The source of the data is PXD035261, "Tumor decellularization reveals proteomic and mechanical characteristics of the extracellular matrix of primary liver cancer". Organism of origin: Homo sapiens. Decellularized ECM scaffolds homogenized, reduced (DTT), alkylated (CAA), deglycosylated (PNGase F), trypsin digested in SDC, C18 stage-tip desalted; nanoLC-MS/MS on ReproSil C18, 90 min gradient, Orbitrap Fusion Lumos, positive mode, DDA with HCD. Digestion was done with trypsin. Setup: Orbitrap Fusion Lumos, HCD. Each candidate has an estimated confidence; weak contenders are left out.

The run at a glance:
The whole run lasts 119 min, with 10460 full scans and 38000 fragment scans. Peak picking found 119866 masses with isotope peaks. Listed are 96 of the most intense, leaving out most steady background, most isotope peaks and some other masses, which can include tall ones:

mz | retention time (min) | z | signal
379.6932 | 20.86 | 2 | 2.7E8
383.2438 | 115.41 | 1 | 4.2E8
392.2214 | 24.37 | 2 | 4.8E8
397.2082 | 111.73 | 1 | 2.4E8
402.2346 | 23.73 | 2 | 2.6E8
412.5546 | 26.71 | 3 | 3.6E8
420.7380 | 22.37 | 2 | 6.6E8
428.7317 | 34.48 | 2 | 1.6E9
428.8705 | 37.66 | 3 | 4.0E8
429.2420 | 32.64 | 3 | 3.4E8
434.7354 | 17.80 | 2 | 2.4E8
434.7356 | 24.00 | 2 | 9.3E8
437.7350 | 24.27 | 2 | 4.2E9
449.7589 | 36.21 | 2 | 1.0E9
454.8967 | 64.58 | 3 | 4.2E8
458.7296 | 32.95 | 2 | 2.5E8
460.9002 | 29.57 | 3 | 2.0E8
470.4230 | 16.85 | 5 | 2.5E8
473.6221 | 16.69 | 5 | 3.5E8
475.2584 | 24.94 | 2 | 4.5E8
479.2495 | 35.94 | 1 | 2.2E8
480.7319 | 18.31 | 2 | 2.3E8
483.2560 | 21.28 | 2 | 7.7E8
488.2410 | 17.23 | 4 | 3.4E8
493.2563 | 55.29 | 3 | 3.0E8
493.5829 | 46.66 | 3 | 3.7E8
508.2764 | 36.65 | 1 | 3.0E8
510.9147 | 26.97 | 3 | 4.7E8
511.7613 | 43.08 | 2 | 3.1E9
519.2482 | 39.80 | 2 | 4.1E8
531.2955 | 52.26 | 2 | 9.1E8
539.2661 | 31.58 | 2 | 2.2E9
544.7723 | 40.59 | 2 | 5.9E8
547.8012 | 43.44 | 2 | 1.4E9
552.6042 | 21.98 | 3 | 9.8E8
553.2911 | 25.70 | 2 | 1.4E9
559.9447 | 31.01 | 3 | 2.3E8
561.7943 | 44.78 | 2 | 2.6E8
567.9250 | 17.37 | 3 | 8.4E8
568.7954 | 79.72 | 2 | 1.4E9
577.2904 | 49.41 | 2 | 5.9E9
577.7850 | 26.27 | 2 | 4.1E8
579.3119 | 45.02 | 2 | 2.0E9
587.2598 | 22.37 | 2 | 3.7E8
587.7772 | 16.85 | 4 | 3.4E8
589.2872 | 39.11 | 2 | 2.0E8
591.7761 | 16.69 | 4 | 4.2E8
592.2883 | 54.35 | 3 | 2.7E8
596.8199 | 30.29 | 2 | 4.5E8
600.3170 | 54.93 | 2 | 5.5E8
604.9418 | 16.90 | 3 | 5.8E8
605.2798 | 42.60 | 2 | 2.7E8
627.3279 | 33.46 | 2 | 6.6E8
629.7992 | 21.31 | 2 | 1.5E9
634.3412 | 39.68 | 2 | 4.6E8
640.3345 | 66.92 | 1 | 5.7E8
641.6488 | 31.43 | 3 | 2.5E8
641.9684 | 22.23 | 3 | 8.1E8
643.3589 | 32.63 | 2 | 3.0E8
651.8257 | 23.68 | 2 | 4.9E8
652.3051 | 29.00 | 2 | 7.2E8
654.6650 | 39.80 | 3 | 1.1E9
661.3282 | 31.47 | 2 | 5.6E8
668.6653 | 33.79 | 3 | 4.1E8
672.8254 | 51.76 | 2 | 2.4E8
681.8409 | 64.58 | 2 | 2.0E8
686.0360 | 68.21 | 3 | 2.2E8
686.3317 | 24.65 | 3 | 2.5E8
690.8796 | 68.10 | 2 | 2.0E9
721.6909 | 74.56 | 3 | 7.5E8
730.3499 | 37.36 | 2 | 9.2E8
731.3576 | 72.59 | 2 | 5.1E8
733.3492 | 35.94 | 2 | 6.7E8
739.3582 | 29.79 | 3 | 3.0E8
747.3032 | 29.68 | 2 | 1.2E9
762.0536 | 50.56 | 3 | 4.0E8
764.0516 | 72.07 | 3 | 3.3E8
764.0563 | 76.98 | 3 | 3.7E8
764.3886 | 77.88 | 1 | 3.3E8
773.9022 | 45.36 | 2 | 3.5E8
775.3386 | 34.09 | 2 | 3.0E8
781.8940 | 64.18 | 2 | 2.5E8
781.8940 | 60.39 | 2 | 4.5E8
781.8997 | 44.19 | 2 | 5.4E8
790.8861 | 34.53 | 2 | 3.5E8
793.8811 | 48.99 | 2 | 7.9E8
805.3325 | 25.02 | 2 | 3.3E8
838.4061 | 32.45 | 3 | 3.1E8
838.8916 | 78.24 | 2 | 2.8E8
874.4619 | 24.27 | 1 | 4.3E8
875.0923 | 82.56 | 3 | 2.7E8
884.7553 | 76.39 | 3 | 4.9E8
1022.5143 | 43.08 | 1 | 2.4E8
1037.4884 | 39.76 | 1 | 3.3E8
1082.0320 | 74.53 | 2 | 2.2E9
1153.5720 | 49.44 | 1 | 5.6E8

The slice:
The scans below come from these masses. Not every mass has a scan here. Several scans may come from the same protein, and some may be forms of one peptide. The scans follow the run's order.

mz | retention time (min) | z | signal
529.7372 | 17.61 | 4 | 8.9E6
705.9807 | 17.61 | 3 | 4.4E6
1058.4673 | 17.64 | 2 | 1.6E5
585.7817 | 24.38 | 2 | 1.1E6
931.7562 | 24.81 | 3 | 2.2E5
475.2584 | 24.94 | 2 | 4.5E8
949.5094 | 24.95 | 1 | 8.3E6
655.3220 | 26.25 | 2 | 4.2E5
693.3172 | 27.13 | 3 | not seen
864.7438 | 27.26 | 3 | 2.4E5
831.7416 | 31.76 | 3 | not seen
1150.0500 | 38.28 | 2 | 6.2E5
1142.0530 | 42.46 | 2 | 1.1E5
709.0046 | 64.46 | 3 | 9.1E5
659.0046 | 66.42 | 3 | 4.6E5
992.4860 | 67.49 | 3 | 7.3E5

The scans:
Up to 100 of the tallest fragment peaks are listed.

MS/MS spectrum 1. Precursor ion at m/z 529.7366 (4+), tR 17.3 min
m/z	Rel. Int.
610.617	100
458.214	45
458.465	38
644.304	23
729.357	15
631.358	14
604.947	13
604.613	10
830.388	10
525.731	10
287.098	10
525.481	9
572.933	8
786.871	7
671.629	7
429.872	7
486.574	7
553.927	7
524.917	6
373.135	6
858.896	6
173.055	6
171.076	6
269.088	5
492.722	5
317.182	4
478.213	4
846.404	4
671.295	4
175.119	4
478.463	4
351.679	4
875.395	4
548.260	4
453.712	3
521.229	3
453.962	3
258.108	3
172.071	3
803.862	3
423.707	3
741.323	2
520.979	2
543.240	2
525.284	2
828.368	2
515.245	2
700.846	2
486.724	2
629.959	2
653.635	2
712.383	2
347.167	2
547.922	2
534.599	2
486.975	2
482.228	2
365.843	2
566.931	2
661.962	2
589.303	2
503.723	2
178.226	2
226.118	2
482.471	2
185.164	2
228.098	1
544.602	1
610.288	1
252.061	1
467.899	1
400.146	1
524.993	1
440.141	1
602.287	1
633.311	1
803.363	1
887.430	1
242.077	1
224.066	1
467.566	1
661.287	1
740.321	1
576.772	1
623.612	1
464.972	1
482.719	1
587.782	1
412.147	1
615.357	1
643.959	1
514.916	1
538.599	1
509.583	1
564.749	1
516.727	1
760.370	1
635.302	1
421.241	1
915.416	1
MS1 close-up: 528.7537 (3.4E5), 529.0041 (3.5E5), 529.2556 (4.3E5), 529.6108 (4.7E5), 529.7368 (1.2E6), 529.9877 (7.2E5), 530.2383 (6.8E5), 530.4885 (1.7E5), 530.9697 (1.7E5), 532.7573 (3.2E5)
Possible peptides: {"DGNP(ox)GSDGLP(ox)GRDGSP(ox)GGKGDR": "strong"}
From: Collagen alpha-1(III) chain (COL3A1, P02461)
Labelled peaks:
- internal P(ox)G, 171.076
- internal GN, 172.071
- b2, 173.055
- y1, 175.119
- internal NP(ox), 228.098
- internal P(ox)GS, 258.108
- b3-H2O, 269.088
- b3, 287.098
- y3, 347.167
- y7^2, 351.679
- internal P(ox)GSD, 373.135
- b4, 400.146
- y9^2, 423.707
- y13^3, 429.872
- b5-NH3, 440.141
- y19^4, 458.214
- y19^4 iso1, 458.465
- y14^3, 467.566
- y14^3 iso1, 467.899
- y15^3, 486.574
- y20^4, 486.724
- y20^4 iso1, 486.975
- y16^3, 524.917
- prec-NH3^4, 525.481
- prec-NH3^4 iso1, 525.731
- internal P(ox)GSDGL, 543.240
- y17^3, 553.927
- y18^3, 572.933
- y12^2, 587.782
- y6, 589.303
- y19^3, 610.617
- y13-H2O^2, 635.302
- y13^2, 644.304
- y14^2, 700.846
- y15^2, 729.357
- y16^2, 786.871
- y17^2, 830.388
- y9, 846.404
- y18^2, 858.896
- y19^2, 915.416

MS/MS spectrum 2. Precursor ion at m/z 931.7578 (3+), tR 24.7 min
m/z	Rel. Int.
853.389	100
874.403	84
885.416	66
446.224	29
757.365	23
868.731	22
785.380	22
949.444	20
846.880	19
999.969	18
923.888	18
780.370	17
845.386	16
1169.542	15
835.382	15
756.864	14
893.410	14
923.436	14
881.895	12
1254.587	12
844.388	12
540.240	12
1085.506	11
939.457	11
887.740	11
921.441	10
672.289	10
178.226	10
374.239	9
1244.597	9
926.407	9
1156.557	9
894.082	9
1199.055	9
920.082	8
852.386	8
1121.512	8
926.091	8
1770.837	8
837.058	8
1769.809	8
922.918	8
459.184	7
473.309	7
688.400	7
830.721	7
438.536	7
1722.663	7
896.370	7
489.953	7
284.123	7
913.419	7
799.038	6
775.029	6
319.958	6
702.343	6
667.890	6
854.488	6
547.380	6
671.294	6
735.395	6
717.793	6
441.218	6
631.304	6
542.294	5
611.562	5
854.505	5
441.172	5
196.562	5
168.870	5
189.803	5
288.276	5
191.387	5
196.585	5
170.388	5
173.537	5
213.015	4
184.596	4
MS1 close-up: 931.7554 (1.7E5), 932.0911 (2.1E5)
Possible peptides: {"DGP(ox)P(ox)GPAGNTGAP(ox)GSP(ox)GVSGPKGDAGQP(ox)GEK": "very weak"}
From: Collagen alpha-1(III) chain (COL3A1, P02461), if the peptide is right
Labelled peaks:
- internal GP(ox)P(ox), 284.123
- y4, 446.224
- y6, 631.304
- y7, 702.343
- y16^2, 756.864
- y16^2 iso1, 757.365
- y9, 874.403
- y19^2, 885.416
- y30^3, 893.410
- b10, 896.370
- prec-NH3^3, 926.091
- y21^2, 949.444
- y22^2, 999.969
- y24^2, 1085.506
- y12, 1156.557
- y26^2, 1169.542
- y28^2, 1254.587
- y19, 1769.809

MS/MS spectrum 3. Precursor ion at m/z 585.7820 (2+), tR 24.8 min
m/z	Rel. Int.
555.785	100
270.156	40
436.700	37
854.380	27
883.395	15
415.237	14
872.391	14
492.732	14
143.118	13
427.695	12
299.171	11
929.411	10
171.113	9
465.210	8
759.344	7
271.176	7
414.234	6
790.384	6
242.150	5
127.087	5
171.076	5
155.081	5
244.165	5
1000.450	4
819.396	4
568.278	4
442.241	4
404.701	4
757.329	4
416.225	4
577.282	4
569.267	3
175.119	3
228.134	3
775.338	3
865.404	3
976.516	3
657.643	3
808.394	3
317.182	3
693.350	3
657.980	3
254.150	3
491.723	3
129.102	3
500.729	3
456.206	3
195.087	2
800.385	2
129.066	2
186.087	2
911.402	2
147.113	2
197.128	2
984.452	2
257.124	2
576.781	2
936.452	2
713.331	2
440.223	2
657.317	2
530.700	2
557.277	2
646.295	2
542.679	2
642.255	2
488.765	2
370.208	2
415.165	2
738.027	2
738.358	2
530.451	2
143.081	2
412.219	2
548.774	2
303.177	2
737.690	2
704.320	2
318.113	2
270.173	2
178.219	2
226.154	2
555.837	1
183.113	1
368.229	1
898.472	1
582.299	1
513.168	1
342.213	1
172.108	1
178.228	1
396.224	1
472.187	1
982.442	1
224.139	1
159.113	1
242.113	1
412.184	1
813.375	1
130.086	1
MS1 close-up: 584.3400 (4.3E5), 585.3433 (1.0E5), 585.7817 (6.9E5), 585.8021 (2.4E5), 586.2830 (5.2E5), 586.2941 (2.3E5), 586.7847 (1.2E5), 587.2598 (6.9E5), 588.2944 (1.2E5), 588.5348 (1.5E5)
Possible peptides: {"GLAGP(ox)P(ox)GM(ox)P(ox)GPR": "weak", "GLAGP(ox)P(ox)GMP(ox)GP(ox)R": "very weak"}
The peaks do not settle the modification site.
From: Collagen alpha-1(III) chain (COL3A1, P02461), if the peptide is right
Labelled peaks for the first candidate:
- a2, 143.118
- b2, 171.113
- y1, 175.119
- b3-H2O, 224.139
- internal AGP(ox), 242.113
- b3, 242.150
- a4, 271.176
- b4, 299.171
- internal P(ox)GM(ox), 318.113
- y8-CH4SO^2, 404.701
- b5, 412.219
- internal M(ox)P(ox)GP, 415.165
- y8^2, 436.700
- y4, 442.241
- y9^2, 465.210
- y10^2, 500.729
- y11^2, 557.277
- prec-H2O^2, 576.781
- y6-CH4SO, 582.299
- y6, 646.295
- y7, 759.344
- y8-CH4SO, 808.394
- y8, 872.391
- y9, 929.411
- y10-CH4SO, 936.452
- y10, 1000.450

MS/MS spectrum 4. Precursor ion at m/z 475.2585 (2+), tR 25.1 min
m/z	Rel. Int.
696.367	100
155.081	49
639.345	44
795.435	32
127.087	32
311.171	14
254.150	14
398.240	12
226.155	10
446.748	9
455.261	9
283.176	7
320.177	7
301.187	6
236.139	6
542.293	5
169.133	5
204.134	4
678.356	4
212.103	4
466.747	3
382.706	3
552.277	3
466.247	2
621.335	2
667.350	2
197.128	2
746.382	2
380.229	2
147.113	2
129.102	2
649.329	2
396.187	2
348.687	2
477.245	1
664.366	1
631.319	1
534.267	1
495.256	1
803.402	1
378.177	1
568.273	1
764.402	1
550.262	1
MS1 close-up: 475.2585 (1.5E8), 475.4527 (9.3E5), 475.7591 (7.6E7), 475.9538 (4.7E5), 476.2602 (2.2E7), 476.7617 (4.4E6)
Possible peptides: {"GPVGPSGPPGK": "very strong"}
From: Collagen alpha-1(III) chain (COL3A1, P02461)
Labelled peaks:
- a2, 127.087
- y1-H2O, 129.102
- y1, 147.113
- b2, 155.081
- internal PV-CO, 169.133
- internal PV, 197.128
- y2, 204.134
- a3, 226.155
- b3-H2O, 236.139
- b3, 254.150
- y3-H2O, 283.176
- y3, 301.187
- b4, 311.171
- y7^2, 320.177
- y8^2, 348.687
- y4-H2O, 380.229
- y4, 398.240
- y10^2, 446.748
- y5, 455.261
- prec-NH3^2, 466.747
- b6-H2O, 477.245
- b6, 495.256
- b7-H2O, 534.267
- y6, 542.293
- b7, 552.277
- y7-H2O, 621.335
- b8-H2O, 631.319
- y7, 639.345
- b8, 649.329
- y8-H2O, 678.356
- y8, 696.367
- b9, 746.382
- y9, 795.435
- b10, 803.402

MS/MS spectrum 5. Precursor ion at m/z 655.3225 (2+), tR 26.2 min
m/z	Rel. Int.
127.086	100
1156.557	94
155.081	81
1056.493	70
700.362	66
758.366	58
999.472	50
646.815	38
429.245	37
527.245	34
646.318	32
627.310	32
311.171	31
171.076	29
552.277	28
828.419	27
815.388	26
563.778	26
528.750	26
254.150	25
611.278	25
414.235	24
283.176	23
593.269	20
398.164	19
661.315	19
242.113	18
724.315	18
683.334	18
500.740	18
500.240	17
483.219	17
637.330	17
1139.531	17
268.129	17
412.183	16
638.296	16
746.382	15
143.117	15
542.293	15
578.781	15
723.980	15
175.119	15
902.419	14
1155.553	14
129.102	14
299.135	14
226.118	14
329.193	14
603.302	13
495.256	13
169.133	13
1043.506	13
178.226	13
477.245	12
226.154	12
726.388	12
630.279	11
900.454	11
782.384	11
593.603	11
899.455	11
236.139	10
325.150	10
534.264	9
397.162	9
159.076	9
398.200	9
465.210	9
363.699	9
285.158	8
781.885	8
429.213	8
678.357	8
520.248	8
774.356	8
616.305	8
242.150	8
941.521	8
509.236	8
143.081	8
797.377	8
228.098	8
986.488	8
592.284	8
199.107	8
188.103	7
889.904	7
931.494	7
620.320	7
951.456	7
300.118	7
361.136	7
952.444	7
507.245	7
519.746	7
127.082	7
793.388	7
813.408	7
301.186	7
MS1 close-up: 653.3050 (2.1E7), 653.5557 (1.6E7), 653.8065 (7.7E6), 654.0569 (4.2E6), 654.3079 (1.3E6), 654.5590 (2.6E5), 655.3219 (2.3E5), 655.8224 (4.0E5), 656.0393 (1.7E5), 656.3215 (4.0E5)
Compared with scan 4, the neutral mass is about 360.13 Da heavier. Shared peaks include scan 4's b2, b3, b4, b6, b7 and b9. Moved by the same mass: scan 4's y1 to 507.245 (y5 here), y3 to 661.315 (y7 here), y4 to 758.366 (y8 here), y5 to 815.388 (y9 here), y6 to 902.419 (y10 here).
Possible peptides: {"GPVGPSGPPGKDGTS": "very strong"}
From: Collagen alpha-1(III) chain (COL3A1, P02461)
Labelled peaks:
- a2, 127.086
- b2, 155.081
- internal GT, 159.076
- a3, 226.154
- b3-H2O, 236.139
- internal GPS, 242.113
- b3, 254.150
- a4, 283.176
- internal GPSG, 299.135
- b4, 311.171
- y4-H2O, 361.136
- internal PGKD, 398.200
- b6-H2O, 477.245
- b6, 495.256
- y11^2, 500.240
- y11^2 iso1, 500.740
- y5, 507.245
- y12-H2O^2, 519.746
- y12-H2O^2 iso1, 520.248
- y12^2, 528.750
- b7-H2O, 534.264
- b7, 552.277
- prec-H2O^2, 646.318
- prec-H2O^2 iso1, 646.815
- y7, 661.315
- b9, 746.382
- y8, 758.366
- y9-H2O, 797.377
- y9, 815.388
- y10, 902.419
- b11, 931.494
- y11, 999.472
- y12, 1056.493
- y13, 1155.553

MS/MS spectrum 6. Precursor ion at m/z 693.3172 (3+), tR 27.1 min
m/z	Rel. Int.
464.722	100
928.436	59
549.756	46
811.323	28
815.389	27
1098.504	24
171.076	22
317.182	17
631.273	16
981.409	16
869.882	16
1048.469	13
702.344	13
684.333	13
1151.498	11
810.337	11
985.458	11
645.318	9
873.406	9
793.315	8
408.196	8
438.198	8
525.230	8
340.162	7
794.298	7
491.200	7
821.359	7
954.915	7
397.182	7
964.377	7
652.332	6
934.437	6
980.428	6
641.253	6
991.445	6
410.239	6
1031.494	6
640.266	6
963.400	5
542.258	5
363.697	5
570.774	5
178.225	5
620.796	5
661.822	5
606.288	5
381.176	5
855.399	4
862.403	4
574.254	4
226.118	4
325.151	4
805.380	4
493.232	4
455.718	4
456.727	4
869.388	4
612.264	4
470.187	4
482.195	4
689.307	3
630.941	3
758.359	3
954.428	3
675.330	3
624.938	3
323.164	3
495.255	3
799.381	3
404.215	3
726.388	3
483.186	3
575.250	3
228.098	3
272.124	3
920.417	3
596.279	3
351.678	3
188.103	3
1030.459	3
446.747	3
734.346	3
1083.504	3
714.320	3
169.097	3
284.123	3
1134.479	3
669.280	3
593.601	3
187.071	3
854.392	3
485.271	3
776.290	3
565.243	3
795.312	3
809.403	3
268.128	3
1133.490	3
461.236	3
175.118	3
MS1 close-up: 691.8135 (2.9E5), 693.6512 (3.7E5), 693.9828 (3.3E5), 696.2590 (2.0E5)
Possible peptides: {"GLP(ox)GPP(ox)GSNGNP(ox)GP(ox)P(ox)GPSGSP(ox)GK": "moderate"}
From: Collagen alpha-1(III) chain (COL3A1, P02461), if the peptide is right
Labelled peaks:
- internal P(ox)G, 171.076
- internal NP(ox), 228.098
- internal P(ox)GP, 268.128
- internal P(ox)GP(ox), 284.123
- y3, 317.182
- y7^2, 323.164
- internal GPP(ox)G, 325.151
- y8^2, 351.678
- internal P(ox)GPP(ox), 381.176
- y4, 404.215
- y9^2, 408.196
- internal P(ox)GPP(ox)G, 438.198
- y10-H2O^2, 455.718
- y5, 461.236
- y10^2, 464.722
- y11^2, 493.232
- internal P(ox)GPP(ox)GS, 525.230
- y12^2, 549.756
- y7, 645.318
- y8-H2O, 684.333
- y8, 702.344
- y9, 815.389
- y19^2, 869.388
- y10, 928.436
- y21^2, 954.428
- y11, 985.458
- y12, 1098.504
- b13-NH3, 1133.490

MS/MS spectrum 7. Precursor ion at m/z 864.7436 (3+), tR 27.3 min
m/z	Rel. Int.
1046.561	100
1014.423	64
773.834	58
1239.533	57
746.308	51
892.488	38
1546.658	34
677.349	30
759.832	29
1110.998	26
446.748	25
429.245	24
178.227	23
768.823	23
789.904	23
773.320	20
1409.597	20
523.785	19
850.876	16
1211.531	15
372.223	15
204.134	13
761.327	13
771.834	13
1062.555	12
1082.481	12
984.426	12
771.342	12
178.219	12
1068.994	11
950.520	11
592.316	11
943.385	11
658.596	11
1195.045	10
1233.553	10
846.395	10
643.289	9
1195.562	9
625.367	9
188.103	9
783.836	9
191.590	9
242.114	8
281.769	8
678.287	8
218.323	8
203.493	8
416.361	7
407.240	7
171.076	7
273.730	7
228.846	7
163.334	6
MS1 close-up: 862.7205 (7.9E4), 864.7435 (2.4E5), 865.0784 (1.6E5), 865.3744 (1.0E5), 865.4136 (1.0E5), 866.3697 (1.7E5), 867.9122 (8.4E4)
Possible peptides: {"GDRGENGSP(ox)GAPGAP(ox)GHPGPP(ox)GPVGPAGK": "very weak"}
From: Collagen alpha-1(III) chain (COL3A1, P02461), if the peptide is right
Labelled peaks:
- internal P(ox)G, 171.076
- y2, 204.134
- internal P(ox)GA, 242.114
- y4, 372.223
- y5, 429.245
- y10^2, 446.748
- y12^2, 523.785
- y13^2, 592.316
- y7, 625.367
- y15^2, 677.349
- b8, 773.320
- b17^2, 773.834
- y18^2, 789.904
- b19^2, 850.876
- y10, 892.488
- b10, 943.385
- b22^2, 984.426
- b11, 1014.423
- y12, 1046.561
- b25^2, 1110.998
- b27^2, 1195.045
- a14, 1211.531
- b14, 1239.533
- b16, 1409.597
- b17, 1546.658

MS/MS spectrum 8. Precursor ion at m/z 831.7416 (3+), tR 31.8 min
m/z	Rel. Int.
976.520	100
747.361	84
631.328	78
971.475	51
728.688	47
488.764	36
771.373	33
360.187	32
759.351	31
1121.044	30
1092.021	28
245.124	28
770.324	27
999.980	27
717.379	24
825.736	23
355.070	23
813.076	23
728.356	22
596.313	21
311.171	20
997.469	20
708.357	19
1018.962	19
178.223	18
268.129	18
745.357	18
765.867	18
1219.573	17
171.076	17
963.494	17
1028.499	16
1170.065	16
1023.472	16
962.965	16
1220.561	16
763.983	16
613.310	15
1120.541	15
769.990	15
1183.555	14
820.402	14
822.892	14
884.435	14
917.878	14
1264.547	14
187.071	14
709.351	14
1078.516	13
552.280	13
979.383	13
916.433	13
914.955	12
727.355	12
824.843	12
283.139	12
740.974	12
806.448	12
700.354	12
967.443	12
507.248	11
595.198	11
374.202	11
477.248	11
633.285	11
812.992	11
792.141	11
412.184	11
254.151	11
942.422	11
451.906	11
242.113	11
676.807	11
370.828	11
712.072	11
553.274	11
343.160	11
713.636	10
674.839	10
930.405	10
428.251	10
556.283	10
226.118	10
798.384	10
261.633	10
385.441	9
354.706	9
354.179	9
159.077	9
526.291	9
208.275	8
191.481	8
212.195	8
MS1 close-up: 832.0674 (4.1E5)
Possible peptides: {"GPVGPSGP(ox)P(ox)GKDGTSGHP(ox)GPIGPP(ox)GPR": "very weak"}
From: Collagen alpha-1(III) chain (COL3A1, P02461), if the peptide is right
Labelled peaks:
- internal GPS, 242.113
- b3, 254.151
- y5-NH3^2, 261.633
- internal P(ox)GP, 268.129
- b4, 311.171
- b6-H2O, 477.248
- y10^2, 488.764
- b7, 552.280
- y6, 596.313
- y15^2, 708.357
- y24^3, 747.361
- b17^2, 759.351
- y16^2, 765.867
- y8, 806.448
- prec-H2O^3, 825.736
- y19^2, 914.955
- y20-NH3^2, 962.965
- b11, 963.494
- y20^2, 971.475
- y10, 976.520
- y21^2, 999.980
- b12, 1078.516
- y23^2, 1092.021
- y24^2, 1120.541
- y24^2 iso1, 1121.044
- y25^2, 1170.065
- b14-NH3, 1219.573

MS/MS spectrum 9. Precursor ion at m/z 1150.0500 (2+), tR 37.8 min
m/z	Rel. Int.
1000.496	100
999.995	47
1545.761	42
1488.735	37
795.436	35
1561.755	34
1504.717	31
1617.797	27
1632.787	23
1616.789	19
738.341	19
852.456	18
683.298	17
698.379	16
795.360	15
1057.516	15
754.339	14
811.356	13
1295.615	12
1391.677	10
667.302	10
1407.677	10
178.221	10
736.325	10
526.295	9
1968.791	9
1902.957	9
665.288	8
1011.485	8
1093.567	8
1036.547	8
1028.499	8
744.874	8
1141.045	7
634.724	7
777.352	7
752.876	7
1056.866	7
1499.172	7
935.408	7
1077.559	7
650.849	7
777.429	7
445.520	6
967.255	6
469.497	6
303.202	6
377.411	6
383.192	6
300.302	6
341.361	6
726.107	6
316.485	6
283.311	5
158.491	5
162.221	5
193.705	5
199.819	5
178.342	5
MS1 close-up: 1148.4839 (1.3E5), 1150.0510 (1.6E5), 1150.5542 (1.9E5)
Possible peptides: {"GEGGP(ox)P(ox)GVAGPP(ox)GGSGPAGPP(ox)GPQGVK": "very weak", "GEGGP(ox)P(ox)GVAGPPGGSGP(ox)AGPP(ox)GPQGVK": "very weak"}
The peaks do not settle the modification site.
From: Collagen alpha-1(III) chain (COL3A1, P02461), if the peptide is right
Labelled peaks for the first candidate:
- y3, 303.202
- internal P(ox)P(ox)GV, 383.192
- b8-H2O, 665.288
- b8, 683.298
- y7, 698.379
- b9-H2O, 736.325
- y17^2, 744.874
- b9, 754.339
- y8, 795.436
- b10, 811.356
- y9, 852.456
- y23^2, 999.995
- y23^2 iso1, 1000.496
- y24^2, 1028.499
- y12, 1077.559
- prec-H2O^2, 1141.045
- y16, 1391.677
- y17, 1488.735
- y18, 1545.761
- y19, 1616.789
- y19 iso1, 1617.797

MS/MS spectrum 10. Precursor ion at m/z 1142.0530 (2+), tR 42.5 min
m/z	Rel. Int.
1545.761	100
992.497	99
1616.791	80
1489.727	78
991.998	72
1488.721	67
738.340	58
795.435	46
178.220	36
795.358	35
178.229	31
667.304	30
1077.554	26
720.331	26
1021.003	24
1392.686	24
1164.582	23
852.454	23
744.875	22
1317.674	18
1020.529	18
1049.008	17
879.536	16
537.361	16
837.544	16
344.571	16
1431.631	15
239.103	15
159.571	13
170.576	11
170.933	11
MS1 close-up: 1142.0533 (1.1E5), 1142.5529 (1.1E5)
Possible peptides: {"GEGGPP(ox)GVAGPP(ox)GGSGPAGPP(ox)GPQGVK": "very weak"}
From: Collagen alpha-1(III) chain (COL3A1, P02461), if the peptide is right
Labelled peaks:
- b8, 667.304
- b9-H2O, 720.331
- b9, 738.340
- y17^2, 744.875
- b10, 795.358
- y8, 795.435
- y9, 852.454
- y23^2, 991.998
- y23^2 iso1, 992.497
- y11, 1020.529
- y25^2, 1049.008
- y12, 1077.554
- y13, 1164.582
- b18, 1431.631
- y17, 1488.721
- y17 iso1, 1489.727
- y18, 1545.761
- y19, 1616.791

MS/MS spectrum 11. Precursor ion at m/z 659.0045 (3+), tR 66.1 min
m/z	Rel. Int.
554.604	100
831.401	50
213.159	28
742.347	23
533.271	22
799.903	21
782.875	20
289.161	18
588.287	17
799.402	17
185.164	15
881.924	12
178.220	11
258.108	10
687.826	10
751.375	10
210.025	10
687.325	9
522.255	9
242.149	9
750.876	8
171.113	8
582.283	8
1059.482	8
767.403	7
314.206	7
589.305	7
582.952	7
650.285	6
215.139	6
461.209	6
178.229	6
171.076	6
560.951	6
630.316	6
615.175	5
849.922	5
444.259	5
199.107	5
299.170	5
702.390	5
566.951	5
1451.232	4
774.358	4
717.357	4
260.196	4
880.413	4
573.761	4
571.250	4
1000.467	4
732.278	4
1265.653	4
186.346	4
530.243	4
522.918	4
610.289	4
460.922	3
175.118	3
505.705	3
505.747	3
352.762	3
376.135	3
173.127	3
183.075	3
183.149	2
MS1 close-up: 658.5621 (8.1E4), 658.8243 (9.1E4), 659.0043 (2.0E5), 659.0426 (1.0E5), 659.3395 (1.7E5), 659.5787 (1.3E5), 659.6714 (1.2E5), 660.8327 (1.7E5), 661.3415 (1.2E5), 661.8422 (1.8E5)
Possible peptides: {"VLTPPM(ox)GTVM(ox)DVLKGDNR": "very weak", "VLTPP(ox)MGTVM(ox)DVLKGDNR": "very weak"}
The peaks do not settle the modification site.
From: Transforming growth factor-beta-induced protein ig-h3 (TGFBI, Q15582), if the peptide is right
Labelled peaks for the first candidate:
- y1, 175.118
- a2, 185.164
- b2, 213.159
- y2, 289.161
- b3, 314.206
- y4, 461.209
- y15^3, 554.604
- y16^3, 588.287
- y5, 589.305
- y6, 702.390
- y14-CH4SO^2, 750.876
- y14-CH4SO^2 iso1, 751.375
- y14-NH3^2, 774.358
- y14^2, 782.875
- y15-CH4SO^2, 799.402
- y15-CH4SO^2 iso1, 799.903
- y15^2, 831.401
- y16-CH4SO^2, 849.922
- y16^2, 881.924

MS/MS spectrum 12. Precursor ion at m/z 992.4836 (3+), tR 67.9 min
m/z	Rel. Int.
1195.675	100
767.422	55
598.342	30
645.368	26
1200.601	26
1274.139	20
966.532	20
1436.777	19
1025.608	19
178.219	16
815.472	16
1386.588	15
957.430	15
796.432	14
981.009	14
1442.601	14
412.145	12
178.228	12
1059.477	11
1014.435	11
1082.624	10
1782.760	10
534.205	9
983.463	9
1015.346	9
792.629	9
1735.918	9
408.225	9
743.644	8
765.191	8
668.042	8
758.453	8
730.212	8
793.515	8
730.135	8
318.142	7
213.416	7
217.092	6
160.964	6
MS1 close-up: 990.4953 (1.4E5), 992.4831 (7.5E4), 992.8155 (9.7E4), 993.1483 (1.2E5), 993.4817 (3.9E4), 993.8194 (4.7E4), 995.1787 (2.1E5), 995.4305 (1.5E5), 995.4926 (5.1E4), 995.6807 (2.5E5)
Possible peptides: {"GDAGQP(ox)GEKGSP(ox)GAQGP(ox)P(ox)GAP(ox)GPLGIAGITGAR": "very weak"}
From: Collagen alpha-1(III) chain (COL3A1, P02461), if the peptide is right
Labelled peaks:
- b5-NH3, 412.145
- y13^2, 598.342
- y7, 645.368
- y8, 758.453
- y9, 815.472
- y11, 1025.608
- y12, 1082.624
- y13, 1195.675
- y28^2, 1274.139
- y16, 1436.777

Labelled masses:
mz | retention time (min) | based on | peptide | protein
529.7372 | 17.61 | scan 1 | DGNP(ox)GSDGLP(ox)GRDGSP(ox)GGKGDR | COL3A1
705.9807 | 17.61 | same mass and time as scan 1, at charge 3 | DGNP(ox)GSDGLP(ox)GRDGSP(ox)GGKGDR | COL3A1
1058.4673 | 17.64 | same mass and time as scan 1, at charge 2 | DGNP(ox)GSDGLP(ox)GRDGSP(ox)GGKGDR | COL3A1
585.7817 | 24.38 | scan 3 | GLAGP(ox)P(ox)GM(ox)P(ox)GPR (uncertain) | COL3A1, if the peptide is right
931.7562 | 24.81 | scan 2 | DGP(ox)P(ox)GPAGNTGAP(ox)GSP(ox)GVSGPKGDAGQP(ox)GEK (only a guess) | COL3A1, if the peptide is right
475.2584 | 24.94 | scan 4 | GPVGPSGPPGK | COL3A1
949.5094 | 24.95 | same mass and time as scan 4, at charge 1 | GPVGPSGPPGK | COL3A1
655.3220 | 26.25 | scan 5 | GPVGPSGPPGKDGTS | COL3A1
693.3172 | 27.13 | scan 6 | GLP(ox)GPP(ox)GSNGNP(ox)GP(ox)P(ox)GPSGSP(ox)GK (uncertain) | COL3A1, if the peptide is right
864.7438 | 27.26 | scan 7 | GDRGENGSP(ox)GAPGAP(ox)GHPGPP(ox)GPVGPAGK (only a guess) | COL3A1, if the peptide is right
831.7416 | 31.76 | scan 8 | GPVGPSGP(ox)P(ox)GKDGTSGHP(ox)GPIGPP(ox)GPR (only a guess) | COL3A1, if the peptide is right
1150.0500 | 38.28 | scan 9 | GEGGP(ox)P(ox)GVAGPP(ox)GGSGPAGPP(ox)GPQGVK (only a guess) | COL3A1, if the peptide is right
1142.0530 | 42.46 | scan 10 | GEGGPP(ox)GVAGPP(ox)GGSGPAGPP(ox)GPQGVK (only a guess) | COL3A1, if the peptide is right
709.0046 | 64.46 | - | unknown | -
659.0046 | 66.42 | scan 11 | VLTPPM(ox)GTVM(ox)DVLKGDNR (only a guess) | TGFBI, if the peptide is right
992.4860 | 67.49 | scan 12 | GDAGQP(ox)GEKGSP(ox)GAQGP(ox)P(ox)GAP(ox)GPLGIAGITGAR (only a guess) | COL3A1, if the peptide is right

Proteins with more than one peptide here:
- Scans 1, 4 and 5: 3 peptides of Collagen alpha-1(III) chain (COL3A1, P02461). These scans cover residues 1013-1034 and 1140-1154 of its 1466 residues. Scans 2, 3, 6, 7, 8, 9, 10 and 12 may belong here too.